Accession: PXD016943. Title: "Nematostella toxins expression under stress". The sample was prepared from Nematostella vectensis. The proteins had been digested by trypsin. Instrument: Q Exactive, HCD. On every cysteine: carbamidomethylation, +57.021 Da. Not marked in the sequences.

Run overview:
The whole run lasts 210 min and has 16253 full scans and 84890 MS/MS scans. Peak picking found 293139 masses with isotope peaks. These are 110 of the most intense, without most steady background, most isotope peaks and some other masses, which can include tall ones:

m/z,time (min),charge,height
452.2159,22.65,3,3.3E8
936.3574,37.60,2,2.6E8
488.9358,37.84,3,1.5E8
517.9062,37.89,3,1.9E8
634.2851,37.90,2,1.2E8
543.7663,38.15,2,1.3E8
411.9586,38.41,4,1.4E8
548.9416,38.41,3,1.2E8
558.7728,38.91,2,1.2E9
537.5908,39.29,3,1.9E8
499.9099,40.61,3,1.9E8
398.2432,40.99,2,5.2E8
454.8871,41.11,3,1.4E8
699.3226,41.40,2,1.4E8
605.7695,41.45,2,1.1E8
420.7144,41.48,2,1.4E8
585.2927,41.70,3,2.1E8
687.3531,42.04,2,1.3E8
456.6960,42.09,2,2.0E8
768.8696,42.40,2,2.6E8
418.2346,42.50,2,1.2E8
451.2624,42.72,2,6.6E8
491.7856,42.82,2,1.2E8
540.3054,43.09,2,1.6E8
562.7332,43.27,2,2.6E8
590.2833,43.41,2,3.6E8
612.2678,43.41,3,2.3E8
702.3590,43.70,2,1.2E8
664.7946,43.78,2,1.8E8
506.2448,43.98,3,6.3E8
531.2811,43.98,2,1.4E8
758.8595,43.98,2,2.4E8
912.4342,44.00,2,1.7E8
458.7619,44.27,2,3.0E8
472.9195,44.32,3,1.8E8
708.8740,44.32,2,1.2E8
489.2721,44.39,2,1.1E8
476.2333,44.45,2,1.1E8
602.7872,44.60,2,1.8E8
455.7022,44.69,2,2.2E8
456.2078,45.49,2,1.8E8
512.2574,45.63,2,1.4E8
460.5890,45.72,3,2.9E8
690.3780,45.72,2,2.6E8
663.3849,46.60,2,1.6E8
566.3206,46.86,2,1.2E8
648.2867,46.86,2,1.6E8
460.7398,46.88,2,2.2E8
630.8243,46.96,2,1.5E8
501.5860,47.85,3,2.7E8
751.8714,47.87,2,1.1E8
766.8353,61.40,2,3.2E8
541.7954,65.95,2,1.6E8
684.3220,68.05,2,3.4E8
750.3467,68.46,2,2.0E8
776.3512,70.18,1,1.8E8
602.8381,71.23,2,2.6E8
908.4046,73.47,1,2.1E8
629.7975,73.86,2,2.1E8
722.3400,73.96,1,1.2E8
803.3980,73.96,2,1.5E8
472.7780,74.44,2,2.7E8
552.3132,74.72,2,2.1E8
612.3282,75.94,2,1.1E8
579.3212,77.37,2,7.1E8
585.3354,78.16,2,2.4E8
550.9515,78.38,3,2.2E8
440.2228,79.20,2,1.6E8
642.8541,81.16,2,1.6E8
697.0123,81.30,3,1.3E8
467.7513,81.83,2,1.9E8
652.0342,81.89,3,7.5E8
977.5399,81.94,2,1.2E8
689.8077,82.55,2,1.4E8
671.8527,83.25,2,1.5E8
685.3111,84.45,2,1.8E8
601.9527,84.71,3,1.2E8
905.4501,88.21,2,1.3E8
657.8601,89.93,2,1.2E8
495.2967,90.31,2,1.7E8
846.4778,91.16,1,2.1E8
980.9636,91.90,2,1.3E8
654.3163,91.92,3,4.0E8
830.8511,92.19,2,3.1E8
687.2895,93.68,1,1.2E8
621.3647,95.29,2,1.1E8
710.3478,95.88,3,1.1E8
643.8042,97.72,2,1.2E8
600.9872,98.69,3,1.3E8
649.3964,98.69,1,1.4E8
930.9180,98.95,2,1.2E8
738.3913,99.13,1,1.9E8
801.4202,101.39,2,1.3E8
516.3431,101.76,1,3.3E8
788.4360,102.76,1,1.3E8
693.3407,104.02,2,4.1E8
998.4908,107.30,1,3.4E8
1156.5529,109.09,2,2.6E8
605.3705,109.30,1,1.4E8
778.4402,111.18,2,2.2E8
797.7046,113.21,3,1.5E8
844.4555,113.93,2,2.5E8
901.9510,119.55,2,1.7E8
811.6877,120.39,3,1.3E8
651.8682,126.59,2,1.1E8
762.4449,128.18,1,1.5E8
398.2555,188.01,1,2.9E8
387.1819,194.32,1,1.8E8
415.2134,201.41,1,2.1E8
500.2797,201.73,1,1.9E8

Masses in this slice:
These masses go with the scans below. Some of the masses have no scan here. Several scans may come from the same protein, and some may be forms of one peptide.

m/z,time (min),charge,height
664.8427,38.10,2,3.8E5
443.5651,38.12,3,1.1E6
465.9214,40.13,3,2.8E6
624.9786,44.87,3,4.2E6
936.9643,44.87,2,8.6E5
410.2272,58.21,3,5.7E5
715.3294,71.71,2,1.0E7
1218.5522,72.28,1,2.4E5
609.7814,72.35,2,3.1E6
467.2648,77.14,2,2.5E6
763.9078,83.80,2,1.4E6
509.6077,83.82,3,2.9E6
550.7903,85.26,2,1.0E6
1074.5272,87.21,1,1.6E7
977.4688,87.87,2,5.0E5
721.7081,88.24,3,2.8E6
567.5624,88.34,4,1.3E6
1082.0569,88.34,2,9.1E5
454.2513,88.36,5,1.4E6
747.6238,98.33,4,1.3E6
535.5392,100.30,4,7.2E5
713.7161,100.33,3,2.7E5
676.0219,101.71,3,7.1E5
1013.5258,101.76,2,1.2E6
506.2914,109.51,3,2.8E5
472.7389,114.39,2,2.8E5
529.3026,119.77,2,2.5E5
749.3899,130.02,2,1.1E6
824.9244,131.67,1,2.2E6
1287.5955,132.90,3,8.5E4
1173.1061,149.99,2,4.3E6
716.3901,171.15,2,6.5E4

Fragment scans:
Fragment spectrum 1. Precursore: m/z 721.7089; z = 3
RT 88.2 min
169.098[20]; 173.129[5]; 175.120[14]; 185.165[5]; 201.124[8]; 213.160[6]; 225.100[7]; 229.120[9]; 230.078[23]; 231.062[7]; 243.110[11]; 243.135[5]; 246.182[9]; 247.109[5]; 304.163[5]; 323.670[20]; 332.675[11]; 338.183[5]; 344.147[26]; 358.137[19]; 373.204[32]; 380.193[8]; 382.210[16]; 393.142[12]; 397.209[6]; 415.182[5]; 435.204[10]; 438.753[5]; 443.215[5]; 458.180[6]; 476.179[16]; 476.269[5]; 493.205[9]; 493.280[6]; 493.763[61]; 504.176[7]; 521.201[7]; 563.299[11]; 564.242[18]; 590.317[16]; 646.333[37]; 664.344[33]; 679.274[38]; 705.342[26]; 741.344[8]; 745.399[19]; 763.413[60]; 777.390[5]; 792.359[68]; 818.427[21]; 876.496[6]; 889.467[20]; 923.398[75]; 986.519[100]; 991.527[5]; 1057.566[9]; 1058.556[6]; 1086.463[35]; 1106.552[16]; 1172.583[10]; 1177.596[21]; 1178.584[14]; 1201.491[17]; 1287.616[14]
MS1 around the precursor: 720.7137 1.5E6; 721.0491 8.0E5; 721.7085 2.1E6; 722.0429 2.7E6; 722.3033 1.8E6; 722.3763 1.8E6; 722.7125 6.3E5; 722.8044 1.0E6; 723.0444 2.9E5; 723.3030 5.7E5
Assignments:
  986.519 y9
  493.763 y9++
  763.413 b8
  646.333 b7-H2O
  664.344 b7
  373.204 b8-H2O++
  344.147 IDD internal
  705.342 y6
  230.078 DN internal
  1177.596 b12
  818.427 y7
  169.098 PA internal
  323.670 b7-H2O++
  889.467 y8
  745.399 b8-H2O
  1106.552 b11
  382.210 b8++
  590.317 y5
  1287.616 y12
  563.299 b6
  332.675 b7++
  1172.583 y11
  246.182 y2
  229.120 ID internal
  1057.566 y10
  201.124 SL internal
  225.100 b2
  231.062 DD internal
  397.209 PAID internal
  876.496 b9
  213.160 VI internal
  438.753 b9++
  443.215 VIDD internal
  415.182 IDDA internal
  991.527 b10
  173.129 SL-CO internal
  476.269 y4
  185.165 VI-CO internal
  338.183 b3
First choice: HSLGPATVIDDAPAIDNTEVK (confidence 99%)

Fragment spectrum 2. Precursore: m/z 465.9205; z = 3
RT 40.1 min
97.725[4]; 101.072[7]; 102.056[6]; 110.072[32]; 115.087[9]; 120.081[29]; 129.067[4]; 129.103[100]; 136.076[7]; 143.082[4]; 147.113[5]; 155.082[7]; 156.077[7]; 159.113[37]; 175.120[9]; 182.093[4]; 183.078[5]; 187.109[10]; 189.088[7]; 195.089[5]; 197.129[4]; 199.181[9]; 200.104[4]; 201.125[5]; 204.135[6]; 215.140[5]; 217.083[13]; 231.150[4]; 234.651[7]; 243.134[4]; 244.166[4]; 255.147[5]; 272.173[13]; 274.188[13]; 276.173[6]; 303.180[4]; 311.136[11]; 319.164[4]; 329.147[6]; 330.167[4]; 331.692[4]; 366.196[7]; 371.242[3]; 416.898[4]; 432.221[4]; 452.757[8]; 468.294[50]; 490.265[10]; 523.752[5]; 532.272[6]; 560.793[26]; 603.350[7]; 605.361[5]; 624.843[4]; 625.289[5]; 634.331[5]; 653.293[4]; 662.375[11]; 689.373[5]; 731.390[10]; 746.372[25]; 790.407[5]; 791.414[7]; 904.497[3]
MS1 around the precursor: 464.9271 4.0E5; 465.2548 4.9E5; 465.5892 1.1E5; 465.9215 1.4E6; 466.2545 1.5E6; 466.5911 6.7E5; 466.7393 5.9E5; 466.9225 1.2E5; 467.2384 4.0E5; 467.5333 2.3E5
Assignments:
  468.294 y4
  110.072 imm H
  120.081 imm F
  560.793 y10++
  272.173 y2
  662.375 y6
  175.120 y1
  452.757 y8++
  791.414 y7
  234.651 y4++
  276.173 b2
  102.056 imm E
  255.147 y2-NH3
  605.361 y5
  303.180 y5++
  416.898 y11+++
  331.692 y6++
  330.167 SEL internal
  624.843 y11++
  371.242 y3
  904.497 y8
First choice: FKSELEGHPVPR (confidence 99%)

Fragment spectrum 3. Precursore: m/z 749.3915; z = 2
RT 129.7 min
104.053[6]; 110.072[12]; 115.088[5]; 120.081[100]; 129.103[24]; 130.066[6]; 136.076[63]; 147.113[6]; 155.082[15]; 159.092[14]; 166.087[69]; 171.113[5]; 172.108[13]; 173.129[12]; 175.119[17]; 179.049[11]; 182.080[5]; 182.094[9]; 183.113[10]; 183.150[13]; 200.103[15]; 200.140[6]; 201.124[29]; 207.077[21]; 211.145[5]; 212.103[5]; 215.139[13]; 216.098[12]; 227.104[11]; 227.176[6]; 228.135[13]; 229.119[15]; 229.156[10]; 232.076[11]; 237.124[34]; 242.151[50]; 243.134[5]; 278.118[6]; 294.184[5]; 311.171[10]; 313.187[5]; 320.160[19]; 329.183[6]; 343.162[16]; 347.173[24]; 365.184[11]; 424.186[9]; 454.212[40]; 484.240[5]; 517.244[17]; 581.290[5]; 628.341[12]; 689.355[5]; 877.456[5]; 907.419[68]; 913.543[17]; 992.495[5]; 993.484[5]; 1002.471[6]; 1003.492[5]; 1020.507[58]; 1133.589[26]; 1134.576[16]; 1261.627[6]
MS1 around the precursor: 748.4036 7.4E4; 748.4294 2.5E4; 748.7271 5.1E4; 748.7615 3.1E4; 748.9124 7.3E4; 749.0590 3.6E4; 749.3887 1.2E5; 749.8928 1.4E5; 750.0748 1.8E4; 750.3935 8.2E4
Assignments:
  120.081 imm F
  166.087 y1
  907.419 b9
  1020.507 b10
  237.124 y2
  1133.589 b11
  347.173 y3-H2O
  343.162 NDL internal
  183.150 a2
  365.184 y3
  424.186 PPND internal
  211.145 b2
  484.240 b5
  313.187 LQA internal
  689.355 y6-NH3
  581.290 b6
First choice: IPESGPPNDLLQAF (confidence 99%)

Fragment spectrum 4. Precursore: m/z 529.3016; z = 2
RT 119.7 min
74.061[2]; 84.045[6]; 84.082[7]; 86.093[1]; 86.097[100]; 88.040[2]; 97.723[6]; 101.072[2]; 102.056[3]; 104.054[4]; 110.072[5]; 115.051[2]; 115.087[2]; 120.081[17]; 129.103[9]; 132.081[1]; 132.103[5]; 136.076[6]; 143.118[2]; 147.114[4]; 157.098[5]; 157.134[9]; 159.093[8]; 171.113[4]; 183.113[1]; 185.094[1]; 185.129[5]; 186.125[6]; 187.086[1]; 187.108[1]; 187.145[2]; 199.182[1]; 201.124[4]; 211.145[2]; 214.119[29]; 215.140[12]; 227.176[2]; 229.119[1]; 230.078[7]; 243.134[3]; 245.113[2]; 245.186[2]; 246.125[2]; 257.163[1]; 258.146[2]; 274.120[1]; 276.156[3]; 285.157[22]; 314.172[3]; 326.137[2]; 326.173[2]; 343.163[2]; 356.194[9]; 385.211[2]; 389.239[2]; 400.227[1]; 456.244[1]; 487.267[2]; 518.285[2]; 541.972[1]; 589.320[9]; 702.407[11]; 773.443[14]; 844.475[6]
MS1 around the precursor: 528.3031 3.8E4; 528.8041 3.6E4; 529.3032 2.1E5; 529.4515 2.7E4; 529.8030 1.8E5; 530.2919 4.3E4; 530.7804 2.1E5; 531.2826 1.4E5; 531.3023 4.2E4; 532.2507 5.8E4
Assignments:
  86.097 imm L/I
  214.119 b2
  285.157 b3
  773.443 y7
  215.140 EI-CO internal
  702.407 y6
  589.320 y5
  157.134 LA-CO internal
  129.103 y1-H2O
  356.194 b4
  84.082 imm K-NH3
  186.125 a2
  844.475 y8
  84.045 imm E-H2O
  185.129 LA internal
  147.114 y1
  276.156 y2
  314.172 IAE internal
  243.134 EI internal
  102.056 imm E
  385.211 AIAE internal
  518.285 y4
  389.239 y3
  258.146 y2-H2O
  257.163 a3
First choice: (carb)-GLAAIAEIEK (confidence 85%) / anything else (confidence 15%)

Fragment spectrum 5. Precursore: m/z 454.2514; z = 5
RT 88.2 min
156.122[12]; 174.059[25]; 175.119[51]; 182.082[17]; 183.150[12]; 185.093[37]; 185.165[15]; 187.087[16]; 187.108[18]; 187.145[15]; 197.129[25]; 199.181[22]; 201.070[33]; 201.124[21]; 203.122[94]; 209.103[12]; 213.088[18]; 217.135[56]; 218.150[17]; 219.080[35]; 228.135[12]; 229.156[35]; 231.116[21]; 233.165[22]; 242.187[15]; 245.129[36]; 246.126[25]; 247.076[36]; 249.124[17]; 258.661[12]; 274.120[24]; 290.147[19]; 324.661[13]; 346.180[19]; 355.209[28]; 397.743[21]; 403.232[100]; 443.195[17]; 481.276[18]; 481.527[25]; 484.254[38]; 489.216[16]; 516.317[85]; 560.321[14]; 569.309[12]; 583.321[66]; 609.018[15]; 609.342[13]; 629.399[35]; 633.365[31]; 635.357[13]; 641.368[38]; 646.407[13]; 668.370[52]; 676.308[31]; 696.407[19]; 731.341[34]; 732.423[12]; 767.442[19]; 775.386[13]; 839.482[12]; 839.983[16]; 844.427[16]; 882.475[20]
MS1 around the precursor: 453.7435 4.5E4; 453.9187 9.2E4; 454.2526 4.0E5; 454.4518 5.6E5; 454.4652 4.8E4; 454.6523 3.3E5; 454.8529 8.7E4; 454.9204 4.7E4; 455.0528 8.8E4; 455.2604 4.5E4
Assignments:
  203.122 a2
  583.321 y5
  668.370 y12++
  641.368 y17+++
  484.254 y4
  355.209 y3
  201.124 y2-NH3
  231.116 b2
  882.475 y8
  696.407 y6
  767.442 y7
  346.180 PFT internal
  443.195 b4
  218.150 y2
  839.983 y15++ iso1
  609.018 y16+++
  732.423 y13++
  839.482 y15++
First choice: VMDPFTIKPLDKDAIVEHAK (confidence 99%)
Likely also present: NMKDIEIIIDR (3+), giving y1 175.119, y2 290.147, y3 403.232, b4 489.216, y4 516.317, y5 629.399, b6 731.341, b7 844.427

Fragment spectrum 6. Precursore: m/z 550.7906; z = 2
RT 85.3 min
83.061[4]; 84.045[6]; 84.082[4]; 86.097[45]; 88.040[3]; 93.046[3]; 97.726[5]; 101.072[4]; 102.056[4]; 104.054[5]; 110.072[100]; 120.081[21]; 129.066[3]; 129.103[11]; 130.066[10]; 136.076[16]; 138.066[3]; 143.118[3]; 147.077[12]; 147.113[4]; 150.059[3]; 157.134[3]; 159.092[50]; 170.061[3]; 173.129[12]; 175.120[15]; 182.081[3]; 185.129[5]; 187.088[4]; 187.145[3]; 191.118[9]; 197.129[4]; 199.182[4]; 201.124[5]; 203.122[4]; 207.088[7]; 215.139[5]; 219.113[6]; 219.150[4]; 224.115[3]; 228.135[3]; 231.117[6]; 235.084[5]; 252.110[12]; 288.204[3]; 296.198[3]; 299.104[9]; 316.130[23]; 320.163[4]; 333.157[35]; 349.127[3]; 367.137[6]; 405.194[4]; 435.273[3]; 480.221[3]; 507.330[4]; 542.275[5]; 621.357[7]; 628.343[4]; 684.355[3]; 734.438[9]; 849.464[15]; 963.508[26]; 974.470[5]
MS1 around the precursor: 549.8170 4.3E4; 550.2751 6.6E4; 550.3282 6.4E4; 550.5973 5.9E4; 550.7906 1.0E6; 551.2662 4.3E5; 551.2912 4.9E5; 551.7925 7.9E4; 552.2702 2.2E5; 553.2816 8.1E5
Assignments:
  110.072 imm H
  159.092 imm W
  86.097 imm L/I
  963.508 y7
  120.081 imm F
  849.464 y6
  175.120 y1
  252.110 b2
  734.438 y5
  621.357 y4
  367.137 b3
  235.084 b2-NH3
  542.275 precursor-NH3++
  88.040 imm D
  435.273 y3
  349.127 b3-H2O
  480.221 b4
  224.115 a2
  288.204 y2
First choice: HNDIWFIR (confidence 99%)

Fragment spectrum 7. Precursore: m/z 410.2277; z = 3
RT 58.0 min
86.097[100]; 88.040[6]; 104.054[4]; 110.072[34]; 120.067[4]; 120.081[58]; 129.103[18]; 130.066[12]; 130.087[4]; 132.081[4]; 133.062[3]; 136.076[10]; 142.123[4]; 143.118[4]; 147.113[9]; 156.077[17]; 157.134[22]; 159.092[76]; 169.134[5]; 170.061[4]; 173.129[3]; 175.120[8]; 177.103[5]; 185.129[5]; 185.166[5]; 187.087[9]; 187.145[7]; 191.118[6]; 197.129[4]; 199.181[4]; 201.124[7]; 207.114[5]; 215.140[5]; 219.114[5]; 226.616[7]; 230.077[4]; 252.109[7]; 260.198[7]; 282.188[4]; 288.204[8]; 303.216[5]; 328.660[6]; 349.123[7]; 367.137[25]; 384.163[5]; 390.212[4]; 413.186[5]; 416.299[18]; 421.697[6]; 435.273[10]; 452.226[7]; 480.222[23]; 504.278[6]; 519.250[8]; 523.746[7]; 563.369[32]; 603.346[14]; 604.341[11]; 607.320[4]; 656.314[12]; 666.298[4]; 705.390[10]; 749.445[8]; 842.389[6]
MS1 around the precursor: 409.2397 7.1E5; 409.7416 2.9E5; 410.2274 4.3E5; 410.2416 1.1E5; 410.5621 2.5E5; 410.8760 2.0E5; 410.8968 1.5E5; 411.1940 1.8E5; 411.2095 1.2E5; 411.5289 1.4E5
Relative to scan 6, the neutral mass is about 128.09 Da heavier. Recurring here: that scan's b2, b3 and b4. Shifted by that mass: that scan's y1 to 303.216 (y2 here), y2 to 416.299 (y3 here), y3 to 563.369 (y4 here), y4 to 749.445 (y5 here).
Assignments:
  86.097 imm L/I
  159.092 imm W
  120.081 imm F
  110.072 imm H
  563.369 y4
  367.137 b3
  480.222 b4
  129.103 y1-H2O
  416.299 y3
  603.346 WFIR internal
  147.113 y1
  749.445 y5
  252.109 b2
  452.226 a4
  349.123 b3-H2O
  88.040 imm D
  303.216 y2
  282.188 y4++
  666.298 b5
  130.087 y1-NH3
  230.077 ND internal
First choice: HNDIWFIRK (confidence 99%)

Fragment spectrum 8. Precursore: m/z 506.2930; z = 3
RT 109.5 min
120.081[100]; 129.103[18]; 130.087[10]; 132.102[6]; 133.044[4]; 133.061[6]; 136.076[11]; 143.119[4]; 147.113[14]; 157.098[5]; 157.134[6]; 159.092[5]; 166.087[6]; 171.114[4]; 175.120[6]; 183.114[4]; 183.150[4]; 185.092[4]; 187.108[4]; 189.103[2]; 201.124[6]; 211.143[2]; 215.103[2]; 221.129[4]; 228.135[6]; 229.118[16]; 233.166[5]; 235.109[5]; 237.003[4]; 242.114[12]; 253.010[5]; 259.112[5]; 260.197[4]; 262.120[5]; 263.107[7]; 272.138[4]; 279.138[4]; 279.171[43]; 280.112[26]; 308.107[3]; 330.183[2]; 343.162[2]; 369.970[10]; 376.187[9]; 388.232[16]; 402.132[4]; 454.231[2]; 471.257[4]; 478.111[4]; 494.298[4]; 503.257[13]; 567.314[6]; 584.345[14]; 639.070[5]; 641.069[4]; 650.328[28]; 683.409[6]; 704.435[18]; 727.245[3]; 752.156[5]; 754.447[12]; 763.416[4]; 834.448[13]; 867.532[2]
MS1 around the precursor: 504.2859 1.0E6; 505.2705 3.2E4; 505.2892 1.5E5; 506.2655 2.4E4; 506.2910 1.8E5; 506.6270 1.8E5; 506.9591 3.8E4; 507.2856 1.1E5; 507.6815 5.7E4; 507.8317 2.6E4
Assignments:
  120.081 imm F
  650.328 y5
  388.232 y3
  584.345 b5
  503.257 y4
  834.448 y7
  754.447 b7
  376.187 IFD internal
  683.409 b6
  175.120 y1
  567.314 b5-NH3
  471.257 b4
  272.138 y2-NH3
  763.416 y6
  454.231 b4-NH3
  867.532 b8
  343.162 LDN internal
First choice: KLDNLVAIFDVNR (confidence 99%)

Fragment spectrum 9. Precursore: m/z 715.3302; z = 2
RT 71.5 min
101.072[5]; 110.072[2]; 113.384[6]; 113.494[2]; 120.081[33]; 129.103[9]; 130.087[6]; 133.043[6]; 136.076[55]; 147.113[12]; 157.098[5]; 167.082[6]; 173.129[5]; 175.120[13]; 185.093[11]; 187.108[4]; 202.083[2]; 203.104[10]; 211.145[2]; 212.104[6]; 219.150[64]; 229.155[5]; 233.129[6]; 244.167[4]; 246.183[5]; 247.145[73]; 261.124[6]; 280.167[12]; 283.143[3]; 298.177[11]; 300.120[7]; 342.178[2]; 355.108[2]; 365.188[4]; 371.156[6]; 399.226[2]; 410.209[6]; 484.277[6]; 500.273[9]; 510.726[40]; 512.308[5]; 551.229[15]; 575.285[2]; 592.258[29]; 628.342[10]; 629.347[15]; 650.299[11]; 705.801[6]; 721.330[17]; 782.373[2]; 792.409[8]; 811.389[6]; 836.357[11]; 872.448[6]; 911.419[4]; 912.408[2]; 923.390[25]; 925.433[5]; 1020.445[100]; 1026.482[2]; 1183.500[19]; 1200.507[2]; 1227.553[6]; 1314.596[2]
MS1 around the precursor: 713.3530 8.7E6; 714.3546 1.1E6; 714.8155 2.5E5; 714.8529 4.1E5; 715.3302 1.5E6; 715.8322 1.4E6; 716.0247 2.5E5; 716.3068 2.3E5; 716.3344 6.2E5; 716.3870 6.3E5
Assignments:
  1020.445 y9
  247.145 b2
  219.150 a2
  136.076 imm Y
  510.726 y9++
  120.081 imm F
  592.258 y10++
  923.390 y8
  1183.500 y10
  721.330 y6
  551.229 y4
  175.120 y1
  185.093 PS internal
  650.299 y5
  836.357 y7
  300.120 PSD internal
  133.043 imm C(cam)
  167.082 PS-H2O internal
  261.124 YP internal
  233.129 YP-CO internal
  371.156 PSDA internal
  410.209 b3
  157.098 PS-CO internal
  187.108 VS internal
First choice: VFYPSDAVSCER (confidence 99%)

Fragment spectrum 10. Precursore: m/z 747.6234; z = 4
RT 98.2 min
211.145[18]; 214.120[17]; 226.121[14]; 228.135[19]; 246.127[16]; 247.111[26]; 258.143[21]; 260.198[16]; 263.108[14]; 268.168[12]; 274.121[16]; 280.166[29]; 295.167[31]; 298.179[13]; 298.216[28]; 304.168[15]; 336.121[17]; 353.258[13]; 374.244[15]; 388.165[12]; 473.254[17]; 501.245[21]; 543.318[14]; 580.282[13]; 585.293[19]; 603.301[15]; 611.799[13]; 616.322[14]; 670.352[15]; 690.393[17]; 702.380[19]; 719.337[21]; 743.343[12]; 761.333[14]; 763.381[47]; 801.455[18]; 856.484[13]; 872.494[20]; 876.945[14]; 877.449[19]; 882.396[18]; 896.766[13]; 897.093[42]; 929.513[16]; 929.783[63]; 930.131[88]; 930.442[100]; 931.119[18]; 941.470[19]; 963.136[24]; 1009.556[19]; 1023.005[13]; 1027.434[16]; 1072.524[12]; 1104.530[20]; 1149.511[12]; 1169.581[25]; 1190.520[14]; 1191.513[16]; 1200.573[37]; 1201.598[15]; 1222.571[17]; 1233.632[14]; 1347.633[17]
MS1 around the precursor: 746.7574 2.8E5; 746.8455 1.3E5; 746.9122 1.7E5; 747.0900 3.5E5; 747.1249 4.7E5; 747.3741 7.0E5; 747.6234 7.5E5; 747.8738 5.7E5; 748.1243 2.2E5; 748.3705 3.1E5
Assignments:
  929.783 y25+++
  763.381 y14++
  298.216 b3
  1169.581 y10
  872.494 y8
  1104.530 b9
  1009.556 y9
  702.380 y6
  585.293 y10++
  228.135 GGI internal
  877.449 y17++ iso1
  941.470 b8
  801.455 y7
  1347.633 b12
  260.198 y2
  374.244 y3
  603.301 y5
  670.352 y12++
  876.945 y17++
  1023.005 y19++
  896.766 y24+++
First choice: VVVVEDHYYEGGIGEAVCHAVVNDNIK with an M+2 precursor (confidence 99%)

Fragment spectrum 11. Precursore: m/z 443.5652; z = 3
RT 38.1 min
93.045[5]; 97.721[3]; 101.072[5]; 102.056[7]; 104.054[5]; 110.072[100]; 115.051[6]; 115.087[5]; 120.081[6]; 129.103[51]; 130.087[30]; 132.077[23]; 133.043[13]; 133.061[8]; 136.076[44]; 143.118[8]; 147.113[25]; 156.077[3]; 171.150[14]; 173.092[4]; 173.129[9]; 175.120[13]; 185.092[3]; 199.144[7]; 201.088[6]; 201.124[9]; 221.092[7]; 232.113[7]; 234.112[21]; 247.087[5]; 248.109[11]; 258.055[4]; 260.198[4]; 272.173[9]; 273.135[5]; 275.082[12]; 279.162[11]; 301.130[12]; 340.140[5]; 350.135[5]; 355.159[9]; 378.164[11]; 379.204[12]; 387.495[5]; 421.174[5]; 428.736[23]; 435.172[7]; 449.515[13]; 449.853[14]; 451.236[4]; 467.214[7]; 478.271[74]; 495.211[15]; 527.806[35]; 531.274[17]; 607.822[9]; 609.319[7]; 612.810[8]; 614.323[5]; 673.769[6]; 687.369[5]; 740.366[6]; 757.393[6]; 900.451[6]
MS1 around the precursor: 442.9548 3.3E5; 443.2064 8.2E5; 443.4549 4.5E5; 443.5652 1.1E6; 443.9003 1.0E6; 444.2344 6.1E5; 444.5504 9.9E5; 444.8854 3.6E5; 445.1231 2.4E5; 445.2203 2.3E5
Assignments:
  478.271 y8++
  527.806 y9++
  428.736 y7++
  175.120 y1
  133.043 imm C(cam)
  275.082 b2
  379.204 y6++
  279.162 y4++
  607.822 y10++
  272.173 y2
  102.056 imm E
  757.393 y6
  740.366 y6-NH3
  247.087 a2
  258.055 b2-NH3
First choice: NCVVVAEERPR (confidence 99%)

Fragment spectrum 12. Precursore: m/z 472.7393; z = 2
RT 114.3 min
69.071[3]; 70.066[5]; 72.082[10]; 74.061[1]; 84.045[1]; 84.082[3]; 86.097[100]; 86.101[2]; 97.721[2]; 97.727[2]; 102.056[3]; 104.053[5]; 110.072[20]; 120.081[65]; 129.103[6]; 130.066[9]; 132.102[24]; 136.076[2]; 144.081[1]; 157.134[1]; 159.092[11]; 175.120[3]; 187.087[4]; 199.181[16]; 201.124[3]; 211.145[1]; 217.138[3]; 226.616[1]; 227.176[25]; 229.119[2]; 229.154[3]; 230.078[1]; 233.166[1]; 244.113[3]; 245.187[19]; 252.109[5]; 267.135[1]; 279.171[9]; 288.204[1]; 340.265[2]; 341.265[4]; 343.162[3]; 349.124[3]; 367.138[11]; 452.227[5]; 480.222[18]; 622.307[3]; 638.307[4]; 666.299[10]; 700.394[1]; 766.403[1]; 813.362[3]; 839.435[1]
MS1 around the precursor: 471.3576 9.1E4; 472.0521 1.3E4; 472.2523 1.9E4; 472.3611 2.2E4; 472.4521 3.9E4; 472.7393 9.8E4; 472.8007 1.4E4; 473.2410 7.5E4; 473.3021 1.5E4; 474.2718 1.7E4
Relative to scan 6, the neutral mass is about 156.10 Da lighter. Recurring here: scan 6's b2, b3 and b4. Shifted by that mass: scan 6's y2 to 132.102 (y1 here), y3 to 279.171 (y2 here).
Assignments:
  86.097 imm L/I
  120.081 imm F
  132.102 y1
  110.072 imm H
  480.222 b4
  159.092 imm W
  367.138 b3
  666.299 b5
  279.171 y2
  252.109 b2
  452.227 a4
  638.307 a5
  349.124 b3-H2O
  201.124 DI-CO internal
  813.362 b6
  343.162 NDI internal
  229.119 DI internal
  230.078 ND internal
First choice: HNDIWFI (confidence 95%)

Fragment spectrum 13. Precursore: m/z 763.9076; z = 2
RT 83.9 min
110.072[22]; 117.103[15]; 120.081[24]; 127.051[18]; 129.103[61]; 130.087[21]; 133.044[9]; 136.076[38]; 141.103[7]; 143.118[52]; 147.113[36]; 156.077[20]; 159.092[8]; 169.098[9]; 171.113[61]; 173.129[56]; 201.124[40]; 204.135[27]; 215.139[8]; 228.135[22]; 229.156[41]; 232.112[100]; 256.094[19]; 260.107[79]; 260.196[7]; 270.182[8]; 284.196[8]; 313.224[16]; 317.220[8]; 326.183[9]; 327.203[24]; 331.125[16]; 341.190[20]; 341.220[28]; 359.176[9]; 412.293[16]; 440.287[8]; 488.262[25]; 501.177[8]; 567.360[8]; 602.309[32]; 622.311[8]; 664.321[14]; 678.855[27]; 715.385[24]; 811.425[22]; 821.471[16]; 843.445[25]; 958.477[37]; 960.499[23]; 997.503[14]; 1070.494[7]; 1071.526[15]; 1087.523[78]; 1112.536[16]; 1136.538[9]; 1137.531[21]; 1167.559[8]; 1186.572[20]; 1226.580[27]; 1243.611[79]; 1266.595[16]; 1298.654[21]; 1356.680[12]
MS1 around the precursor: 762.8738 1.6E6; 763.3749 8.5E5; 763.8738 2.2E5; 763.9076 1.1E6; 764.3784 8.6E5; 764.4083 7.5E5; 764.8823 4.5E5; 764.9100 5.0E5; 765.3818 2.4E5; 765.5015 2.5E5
Assignments:
  1243.611 y11
  1087.523 y9
  171.113 b2
  129.103 y1-H2O
  143.118 a2
  958.477 y8
  147.113 y1
  602.309 y5
  341.220 b4
  1226.580 y11-NH3
  204.135 y2
  678.855 y12++
  488.262 y4
  843.445 y7
  120.081 imm F
  715.385 y6
  110.072 imm H
  228.135 LN internal
  130.087 y1-NH3
  341.190 y3
  1186.572 y10
  313.224 a4
  412.293 a5
  1356.680 y12
  284.196 b3
  270.182 IGV internal
  622.311 y11++
  440.287 b5
  1070.494 y9-NH3
First choice: GIIGVEDQLNFHGK (confidence 99%)

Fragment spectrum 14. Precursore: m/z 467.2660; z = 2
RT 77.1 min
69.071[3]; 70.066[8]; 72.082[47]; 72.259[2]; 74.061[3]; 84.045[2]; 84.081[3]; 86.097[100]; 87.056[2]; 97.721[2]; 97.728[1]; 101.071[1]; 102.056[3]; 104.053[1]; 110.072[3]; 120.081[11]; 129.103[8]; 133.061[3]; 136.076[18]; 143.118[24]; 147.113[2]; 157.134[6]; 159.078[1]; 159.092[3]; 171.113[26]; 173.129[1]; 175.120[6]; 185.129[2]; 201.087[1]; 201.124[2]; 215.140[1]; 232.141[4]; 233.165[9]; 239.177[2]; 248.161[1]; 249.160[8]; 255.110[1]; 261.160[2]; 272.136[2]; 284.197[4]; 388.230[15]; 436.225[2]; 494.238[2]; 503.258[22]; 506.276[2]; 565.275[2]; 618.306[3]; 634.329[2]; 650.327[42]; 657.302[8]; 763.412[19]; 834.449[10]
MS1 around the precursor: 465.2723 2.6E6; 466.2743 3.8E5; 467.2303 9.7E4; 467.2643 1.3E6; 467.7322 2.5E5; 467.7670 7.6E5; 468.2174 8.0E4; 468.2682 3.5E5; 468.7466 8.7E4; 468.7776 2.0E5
Compared with scan 8, the neutral mass is about 583.34 Da lighter. Shared peaks include that scan's y1, y3, y4, y5, y6 and y7. Moved by the same mass: that scan's b7 to 171.113 (b2 here), b8 to 284.197 (b3 here).
Assignments:
  86.097 imm L/I
  72.082 imm V
  650.327 y5
  171.113 b2
  143.118 a2
  503.258 y4
  763.412 y6
  388.230 y3
  120.081 imm F
  834.449 y7
  233.165 IF-CO internal
  175.120 y1
  157.134 AI-CO internal
  284.197 b3
  185.129 AI internal
  87.056 imm N
  261.160 IF internal
  272.136 y2-NH3
First choice: VAIFDVNR (confidence 99%)

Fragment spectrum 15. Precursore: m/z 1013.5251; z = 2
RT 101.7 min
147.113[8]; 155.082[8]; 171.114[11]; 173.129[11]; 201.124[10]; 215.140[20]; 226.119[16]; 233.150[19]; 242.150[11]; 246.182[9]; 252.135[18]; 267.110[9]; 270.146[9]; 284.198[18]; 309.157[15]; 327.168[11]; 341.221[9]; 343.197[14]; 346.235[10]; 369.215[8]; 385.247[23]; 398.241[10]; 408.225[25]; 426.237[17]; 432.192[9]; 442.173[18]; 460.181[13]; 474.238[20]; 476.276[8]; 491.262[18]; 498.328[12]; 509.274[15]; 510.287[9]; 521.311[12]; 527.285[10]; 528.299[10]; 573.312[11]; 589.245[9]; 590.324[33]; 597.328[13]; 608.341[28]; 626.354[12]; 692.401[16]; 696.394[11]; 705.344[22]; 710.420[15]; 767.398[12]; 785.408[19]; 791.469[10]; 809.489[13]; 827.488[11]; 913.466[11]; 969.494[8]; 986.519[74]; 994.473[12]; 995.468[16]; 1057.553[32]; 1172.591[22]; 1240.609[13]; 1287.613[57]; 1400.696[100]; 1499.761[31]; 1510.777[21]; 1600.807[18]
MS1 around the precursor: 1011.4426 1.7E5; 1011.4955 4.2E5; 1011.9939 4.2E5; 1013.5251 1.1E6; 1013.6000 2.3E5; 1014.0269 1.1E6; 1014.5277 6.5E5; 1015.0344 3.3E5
Against scan 1, the neutral mass is about 137.07 Da lighter. Shared peaks include that scan's y2, y4, y6, y9, y10, y11 and y12. Shifted by that mass: scan 1's b6 to 426.237 (b5 here), b7 to 527.285 (b6 here), b8 to 626.354 (b7 here), b11 to 969.494 (b10 here).
Assignments:
  1400.696 y13
  986.519 y9
  1287.613 y12
  1057.553 y10
  1499.761 y14
  608.341 b7-H2O
  408.225 b5-H2O
  385.247 ATVI internal
  1172.591 y11
  705.344 y6
  252.135 PAT-H2O internal
  1600.807 y15
  426.237 b5
  226.119 GPA internal
  509.274 b6-H2O
  597.328 PATVID internal
  626.354 b7
  913.466 y18++
  327.168 GPAT internal
  171.114 LG internal
  173.129 a2
  527.285 b6
  398.241 a5
  201.124 b2
  270.146 PAT internal
  246.182 y2
  147.113 y1
  969.494 b10
  476.276 y4
  155.082 GP internal
  369.215 PATV internal
First choice: SLGPATVIDDAPAIDNTEVK (confidence 99%)

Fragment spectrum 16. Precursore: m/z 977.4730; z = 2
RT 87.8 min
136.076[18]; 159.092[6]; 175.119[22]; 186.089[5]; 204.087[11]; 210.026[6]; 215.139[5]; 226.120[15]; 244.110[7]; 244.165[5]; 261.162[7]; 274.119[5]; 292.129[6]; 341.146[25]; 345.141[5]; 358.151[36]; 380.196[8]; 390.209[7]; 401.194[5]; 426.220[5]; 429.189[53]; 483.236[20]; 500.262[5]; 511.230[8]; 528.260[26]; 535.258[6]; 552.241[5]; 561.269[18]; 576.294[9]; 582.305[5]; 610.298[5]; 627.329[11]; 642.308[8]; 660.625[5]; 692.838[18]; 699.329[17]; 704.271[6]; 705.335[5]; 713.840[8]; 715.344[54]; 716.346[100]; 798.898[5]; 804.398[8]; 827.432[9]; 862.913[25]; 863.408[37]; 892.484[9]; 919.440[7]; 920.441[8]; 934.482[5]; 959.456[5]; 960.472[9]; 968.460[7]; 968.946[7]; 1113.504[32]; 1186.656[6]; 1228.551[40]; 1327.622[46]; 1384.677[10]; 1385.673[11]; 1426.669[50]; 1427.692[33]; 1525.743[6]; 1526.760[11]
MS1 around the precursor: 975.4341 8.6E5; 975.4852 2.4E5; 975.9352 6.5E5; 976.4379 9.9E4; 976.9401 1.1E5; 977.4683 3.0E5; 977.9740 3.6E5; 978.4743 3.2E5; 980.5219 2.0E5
Assignments:
  429.189 b4
  1426.669 y12
  1327.622 y11
  1228.551 y10
  358.151 b3
  1113.504 y9
  528.260 b5
  175.119 y1
  627.329 b6
  576.294 y4
  713.840 y12++
  920.441 y7 iso1
  804.398 y6
  511.230 b5-NH3
  244.110 b2
  919.440 y7
  968.460 precursor-H2O++
  968.946 precursor-NH3++
  1525.743 y13
  159.092 imm W
  798.898 y14++
  610.298 b6-NH3
  401.194 a4
  500.262 a5
  705.335 y5
  186.089 NA internal
First choice: GWNAVVVDGHDVEQICR (confidence 99%)

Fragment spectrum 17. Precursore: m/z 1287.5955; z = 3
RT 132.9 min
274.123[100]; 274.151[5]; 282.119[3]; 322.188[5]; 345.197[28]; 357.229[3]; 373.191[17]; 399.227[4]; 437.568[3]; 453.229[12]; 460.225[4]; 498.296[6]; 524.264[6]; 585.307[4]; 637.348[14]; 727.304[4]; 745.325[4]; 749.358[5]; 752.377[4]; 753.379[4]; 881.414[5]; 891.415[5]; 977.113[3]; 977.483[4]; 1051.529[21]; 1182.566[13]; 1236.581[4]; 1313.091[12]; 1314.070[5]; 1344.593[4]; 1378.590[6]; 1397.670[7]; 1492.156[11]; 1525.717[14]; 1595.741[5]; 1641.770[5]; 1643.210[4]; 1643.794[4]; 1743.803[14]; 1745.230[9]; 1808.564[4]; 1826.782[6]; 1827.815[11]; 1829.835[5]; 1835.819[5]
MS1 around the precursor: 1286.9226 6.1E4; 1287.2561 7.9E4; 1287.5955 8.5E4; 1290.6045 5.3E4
Assignments:
  274.123 b3
  345.197 a4
  1051.529 y9
  373.191 b4
  1525.717 y14
  637.348 y5
  1182.566 y10
  453.229 y3
  1397.670 y12
  524.264 y4
  1826.782 y17
  881.414 y7
  322.188 y2
  749.358 b15-H2O++
  977.483 y8-NH3
  753.379 y6 iso1
  752.377 y6
  460.225 b5
  745.325 b8-H2O
  282.119 GSH internal
First choice: MAAVSDSTINIMGSHVGCSIGEDGASQMGLEDLAMFR with an M+3 precursor (confidence 70%) / MAAVSDSTIN(deam)IMGSHVGCSIGEDGASQMGLEDLAMFR with an M+2 precursor (confidence 15%)
The 1 Da shift has two readings: isotope or deamidation.

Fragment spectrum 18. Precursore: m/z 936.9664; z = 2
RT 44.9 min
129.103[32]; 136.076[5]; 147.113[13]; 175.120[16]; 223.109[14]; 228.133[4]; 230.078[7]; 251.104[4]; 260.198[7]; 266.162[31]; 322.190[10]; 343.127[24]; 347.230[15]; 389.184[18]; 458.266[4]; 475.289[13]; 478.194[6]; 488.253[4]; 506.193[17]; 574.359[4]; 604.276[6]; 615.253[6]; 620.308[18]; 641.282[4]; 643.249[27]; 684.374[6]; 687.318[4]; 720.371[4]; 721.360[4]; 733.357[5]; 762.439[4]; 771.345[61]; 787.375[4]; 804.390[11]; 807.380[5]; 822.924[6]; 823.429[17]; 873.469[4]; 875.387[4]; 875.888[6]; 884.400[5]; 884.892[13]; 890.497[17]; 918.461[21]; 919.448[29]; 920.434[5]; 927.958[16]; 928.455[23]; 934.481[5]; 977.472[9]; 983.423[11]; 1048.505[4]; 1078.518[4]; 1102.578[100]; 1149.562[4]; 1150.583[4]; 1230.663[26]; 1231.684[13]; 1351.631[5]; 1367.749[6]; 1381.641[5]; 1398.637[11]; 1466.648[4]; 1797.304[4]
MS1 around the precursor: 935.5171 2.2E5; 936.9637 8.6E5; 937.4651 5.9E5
Assignments:
  1102.578 y10
  771.345 b6
  129.103 y1-H2O
  266.162 HK internal
  643.249 b5
  1230.663 y11
  343.127 b3
  928.455 precursor-NH3++
  890.497 y8
  506.193 b4
  927.958 precursor-H2O++
  347.230 y3
  147.113 y1
  475.289 y4
  1398.637 b12
  983.423 b8
  260.198 y2
  230.078 DN internal
  615.253 a5
  822.924 y14++
  478.194 a4
  684.374 y12++
  136.076 imm Y
  574.359 y5
  228.133 VQ internal
  458.266 y4-NH3
  873.469 y8-NH3
  641.282 b11-H2O++
  762.439 y7
First choice: (ac)-ADNYHKPDQSTVQSLK (confidence 99%)

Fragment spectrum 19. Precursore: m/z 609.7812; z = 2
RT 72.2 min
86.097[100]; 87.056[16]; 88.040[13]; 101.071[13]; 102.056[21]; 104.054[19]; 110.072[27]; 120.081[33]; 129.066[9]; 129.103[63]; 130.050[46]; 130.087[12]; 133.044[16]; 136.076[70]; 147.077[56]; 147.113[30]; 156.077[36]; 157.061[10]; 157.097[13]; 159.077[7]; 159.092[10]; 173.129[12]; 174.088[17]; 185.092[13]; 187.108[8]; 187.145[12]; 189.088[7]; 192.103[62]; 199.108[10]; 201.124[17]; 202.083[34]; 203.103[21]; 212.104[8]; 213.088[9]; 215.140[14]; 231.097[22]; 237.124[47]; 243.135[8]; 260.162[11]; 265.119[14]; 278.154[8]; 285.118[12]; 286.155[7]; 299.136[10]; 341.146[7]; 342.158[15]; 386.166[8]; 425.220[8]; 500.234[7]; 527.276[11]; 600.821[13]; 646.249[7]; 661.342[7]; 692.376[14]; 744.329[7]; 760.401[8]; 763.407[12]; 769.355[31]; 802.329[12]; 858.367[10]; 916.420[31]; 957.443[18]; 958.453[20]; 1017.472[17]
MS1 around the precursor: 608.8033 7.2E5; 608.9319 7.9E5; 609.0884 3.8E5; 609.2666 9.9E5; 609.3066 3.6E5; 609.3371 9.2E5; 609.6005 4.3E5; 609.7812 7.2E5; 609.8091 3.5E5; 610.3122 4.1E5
Assignments:
  129.103 y1-H2O
  202.083 b2
  120.081 imm F
  916.420 y7
  769.355 y6
  147.113 y1
  102.056 imm E
  104.054 imm M
  1017.472 y8
  174.088 a2
  87.056 a1
  101.071 imm Q
  285.118 b3-H2O
  130.087 y1-NH3
  425.220 y3
  278.154 y2
  500.234 y8-H2O++
First choice: NSTFSQEFMK (confidence 99%)

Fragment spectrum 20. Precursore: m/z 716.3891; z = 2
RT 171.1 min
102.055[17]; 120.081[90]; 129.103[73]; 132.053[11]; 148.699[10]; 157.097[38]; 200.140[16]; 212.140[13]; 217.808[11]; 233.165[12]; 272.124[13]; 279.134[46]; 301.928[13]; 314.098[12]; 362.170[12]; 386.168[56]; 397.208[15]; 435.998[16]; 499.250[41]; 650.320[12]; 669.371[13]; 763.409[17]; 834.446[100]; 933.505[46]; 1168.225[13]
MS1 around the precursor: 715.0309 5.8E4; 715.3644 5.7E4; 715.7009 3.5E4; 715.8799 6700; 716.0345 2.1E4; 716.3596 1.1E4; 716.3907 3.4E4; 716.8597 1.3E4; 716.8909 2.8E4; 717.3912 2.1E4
Compared with scan 8, the neutral mass is about 85.09 Da lighter. Shared peaks include scan 8's y5, y6 and y7. Shifted by that mass: that scan's b4 to 386.168 (b3 here), b5 to 499.250 (b4 here).
Assignments:
  834.446 y7
  120.081 imm F
  129.103 a1
  386.168 b3
  933.505 y8
  499.250 b4
  157.097 b1
  763.409 y6
  272.124 b2
  362.170 FDV internal
  650.320 y5
First choice: (carb)-LDNLVAIFDVNR (confidence 90%)

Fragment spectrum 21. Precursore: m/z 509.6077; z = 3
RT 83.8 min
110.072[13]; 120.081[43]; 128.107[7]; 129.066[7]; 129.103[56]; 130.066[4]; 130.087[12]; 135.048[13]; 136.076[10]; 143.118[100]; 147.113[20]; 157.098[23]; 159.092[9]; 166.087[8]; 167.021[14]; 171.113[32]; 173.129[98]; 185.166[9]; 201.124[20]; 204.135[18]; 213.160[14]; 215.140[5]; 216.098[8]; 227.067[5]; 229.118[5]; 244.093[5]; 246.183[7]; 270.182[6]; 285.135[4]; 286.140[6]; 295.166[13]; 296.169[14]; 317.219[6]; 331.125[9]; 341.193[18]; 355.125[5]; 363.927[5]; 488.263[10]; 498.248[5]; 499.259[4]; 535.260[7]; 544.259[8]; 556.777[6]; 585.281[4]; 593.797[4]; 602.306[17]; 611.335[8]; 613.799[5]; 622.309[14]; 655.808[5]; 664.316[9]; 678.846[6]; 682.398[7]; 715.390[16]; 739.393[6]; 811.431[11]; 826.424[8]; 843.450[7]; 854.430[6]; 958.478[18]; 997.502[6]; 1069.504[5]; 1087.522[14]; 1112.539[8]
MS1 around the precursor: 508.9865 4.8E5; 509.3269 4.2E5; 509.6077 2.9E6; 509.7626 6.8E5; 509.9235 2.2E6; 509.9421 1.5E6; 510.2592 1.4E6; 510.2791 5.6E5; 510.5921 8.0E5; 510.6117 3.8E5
The same neutral mass as scan 13, at another charge and at about the same time. Shared peaks include scan 13's y4, y5, y6, y7, y8, y9, y11++ and y12++.
Assignments:
  143.118 a2
  129.103 y1-H2O
  120.081 imm F
  171.113 b2
  157.098 GV internal
  201.124 VE-CO internal
  147.113 y1
  341.193 y3
  958.478 y8
  204.135 y2
  602.306 y5
  715.390 y6
  1087.522 y9
  622.309 y11++
  110.072 imm H
  130.087 y1-NH3
  488.263 y4
  216.098 DQ-CO internal
  826.424 y7-NH3
  544.259 y9++
  535.260 y9-H2O++
  843.450 y7
  678.846 y12++
  286.140 GVE internal
  270.182 IGV internal
  244.093 DQ internal
  613.799 y11-NH3++
  1069.504 y9-H2O
  229.118 VE internal
  593.797 y10++
  285.135 FH internal
  585.281 y5-NH3
First choice: GIIGVEDQLNFHGK (confidence 99%)

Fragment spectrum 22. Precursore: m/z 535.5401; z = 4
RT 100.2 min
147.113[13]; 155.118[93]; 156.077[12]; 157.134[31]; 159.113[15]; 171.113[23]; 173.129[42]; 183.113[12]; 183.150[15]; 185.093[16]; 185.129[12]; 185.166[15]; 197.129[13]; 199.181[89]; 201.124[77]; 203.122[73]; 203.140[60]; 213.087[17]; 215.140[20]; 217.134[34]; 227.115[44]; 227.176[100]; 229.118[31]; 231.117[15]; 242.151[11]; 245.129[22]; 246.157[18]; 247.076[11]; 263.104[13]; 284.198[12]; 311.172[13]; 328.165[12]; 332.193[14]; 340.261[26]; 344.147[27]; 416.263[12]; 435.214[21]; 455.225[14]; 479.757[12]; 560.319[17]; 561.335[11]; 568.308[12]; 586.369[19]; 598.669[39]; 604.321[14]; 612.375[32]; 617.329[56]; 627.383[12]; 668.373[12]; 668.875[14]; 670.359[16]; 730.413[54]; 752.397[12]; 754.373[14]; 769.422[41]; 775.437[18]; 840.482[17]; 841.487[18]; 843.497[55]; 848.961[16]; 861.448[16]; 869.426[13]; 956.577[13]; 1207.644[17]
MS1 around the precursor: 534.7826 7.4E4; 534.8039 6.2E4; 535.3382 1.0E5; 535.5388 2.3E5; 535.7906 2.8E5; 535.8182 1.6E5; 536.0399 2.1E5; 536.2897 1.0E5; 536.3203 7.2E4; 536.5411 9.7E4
Compared with scan 5, the neutral mass is about 128.09 Da lighter. Shared peaks include that scan's b2. Shifted by that mass, divided by the ion's charge: scan 5's y3 to 227.115 (y2 here), y5 to 455.225 (y4 here), y6 to 568.308 (y5 here), y8 to 754.373 (y7 here), y12++ to 604.321 (y11++ here).
Assignments:
  203.122 a2
  227.115 y2
  598.669 y16+++
  775.437 y14++
  1207.644 y11
  848.961 y15++
  231.117 b2
  754.373 y7
  455.225 y4
  668.875 y12++ iso1
  604.321 y11++
  311.172 y6-H2O++
  568.308 y5
  668.373 y12++
First choice: VMDPFTIKPLDKDAIVEHA (confidence 99%)

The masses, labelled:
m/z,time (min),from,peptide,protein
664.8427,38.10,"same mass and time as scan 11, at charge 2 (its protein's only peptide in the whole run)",NCVVVAEERPR,AMP-dependent synthetase/ligase domain-containing protein (A7T518) (rests on one peptide)
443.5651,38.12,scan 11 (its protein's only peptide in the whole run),NCVVVAEERPR,AMP-dependent synthetase/ligase domain-containing protein (A7T518) (rests on one peptide)
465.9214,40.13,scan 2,FKSELEGHPVPR,transketolase (A7RT86)
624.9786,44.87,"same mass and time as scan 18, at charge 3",(ac)-ADNYHKPDQSTVQSLK,transketolase (A7RT86)
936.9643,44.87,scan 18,(ac)-ADNYHKPDQSTVQSLK,transketolase (A7RT86)
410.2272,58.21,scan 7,HNDIWFIRK,HEBP2 protein (A7SP48)
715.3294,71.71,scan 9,VFYPSDAVSCER,transketolase (A7RT86)
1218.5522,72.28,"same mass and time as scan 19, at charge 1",NSTFSQEFMK,transketolase (A7RT86)
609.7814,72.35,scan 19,NSTFSQEFMK,transketolase (A7RT86)
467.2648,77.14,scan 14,VAIFDVNR,transketolase (A7RT86)
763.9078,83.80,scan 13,GIIGVEDQLNFHGK,transketolase (A7RT86)
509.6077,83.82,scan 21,GIIGVEDQLNFHGK,transketolase (A7RT86)
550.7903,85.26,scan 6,HNDIWFIR,HEBP2 protein (A7SP48)
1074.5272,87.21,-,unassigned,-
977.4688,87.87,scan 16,GWNAVVVDGHDVEQICR,transketolase (A7RT86)
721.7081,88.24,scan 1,HSLGPATVIDDAPAIDNTEVK,transketolase (A7RT86)
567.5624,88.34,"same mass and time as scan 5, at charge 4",VMDPFTIKPLDKDAIVEHAK,transketolase (A7RT86)
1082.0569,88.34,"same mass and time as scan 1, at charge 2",HSLGPATVIDDAPAIDNTEVK,transketolase (A7RT86)
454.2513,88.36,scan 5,VMDPFTIKPLDKDAIVEHAK,transketolase (A7RT86)
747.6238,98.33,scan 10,VVVVEDHYYEGGIGEAVCHAVVNDNIK with an M+2 precursor,transketolase (A7RT86)
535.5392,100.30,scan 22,VMDPFTIKPLDKDAIVEHA,transketolase (A7RT86)
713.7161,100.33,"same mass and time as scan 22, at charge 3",VMDPFTIKPLDKDAIVEHA,transketolase (A7RT86)
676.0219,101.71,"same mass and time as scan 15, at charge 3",SLGPATVIDDAPAIDNTEVK,transketolase (A7RT86)
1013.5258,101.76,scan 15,SLGPATVIDDAPAIDNTEVK,transketolase (A7RT86)
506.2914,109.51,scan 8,KLDNLVAIFDVNR,transketolase (A7RT86)
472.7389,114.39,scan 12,HNDIWFI,HEBP2 protein (A7SP48)
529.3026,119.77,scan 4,(carb)-GLAAIAEIEK,transketolase (A7RT86)
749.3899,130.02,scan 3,IPESGPPNDLLQAF,transketolase (A7RT86)
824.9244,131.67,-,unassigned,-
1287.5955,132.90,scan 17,MAAVSDSTINIMGSHVGCSIGEDGASQMGLEDLAMFR with an M+3 precursor (uncertain),transketolase (A7RT86)
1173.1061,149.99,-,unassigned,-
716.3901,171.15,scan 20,(carb)-LDNLVAIFDVNR,transketolase (A7RT86)

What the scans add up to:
- Scans 1, 2, 3, 4, 5, 8, 9, 10, 13, 14, 15, 16, 17, 18, 19, 20, 21 and 22: 17 peptides of transketolase (NEMVEDRAFT_v1g162417, A7RT86). These scans cover residues 2-17, 104-115, 175-187, 211-227, 251-264, 270-279, 286-306, 348-357, 406-442, 449-460, 535-554, 560-586 and 595-608 of its 624 residues.
- Scans 6, 7 and 12: 3 peptides of HEBP2 protein (NEMVEDRAFT_v1g125664, A7SP48). These scans cover residues 134-142 of its 145 residues.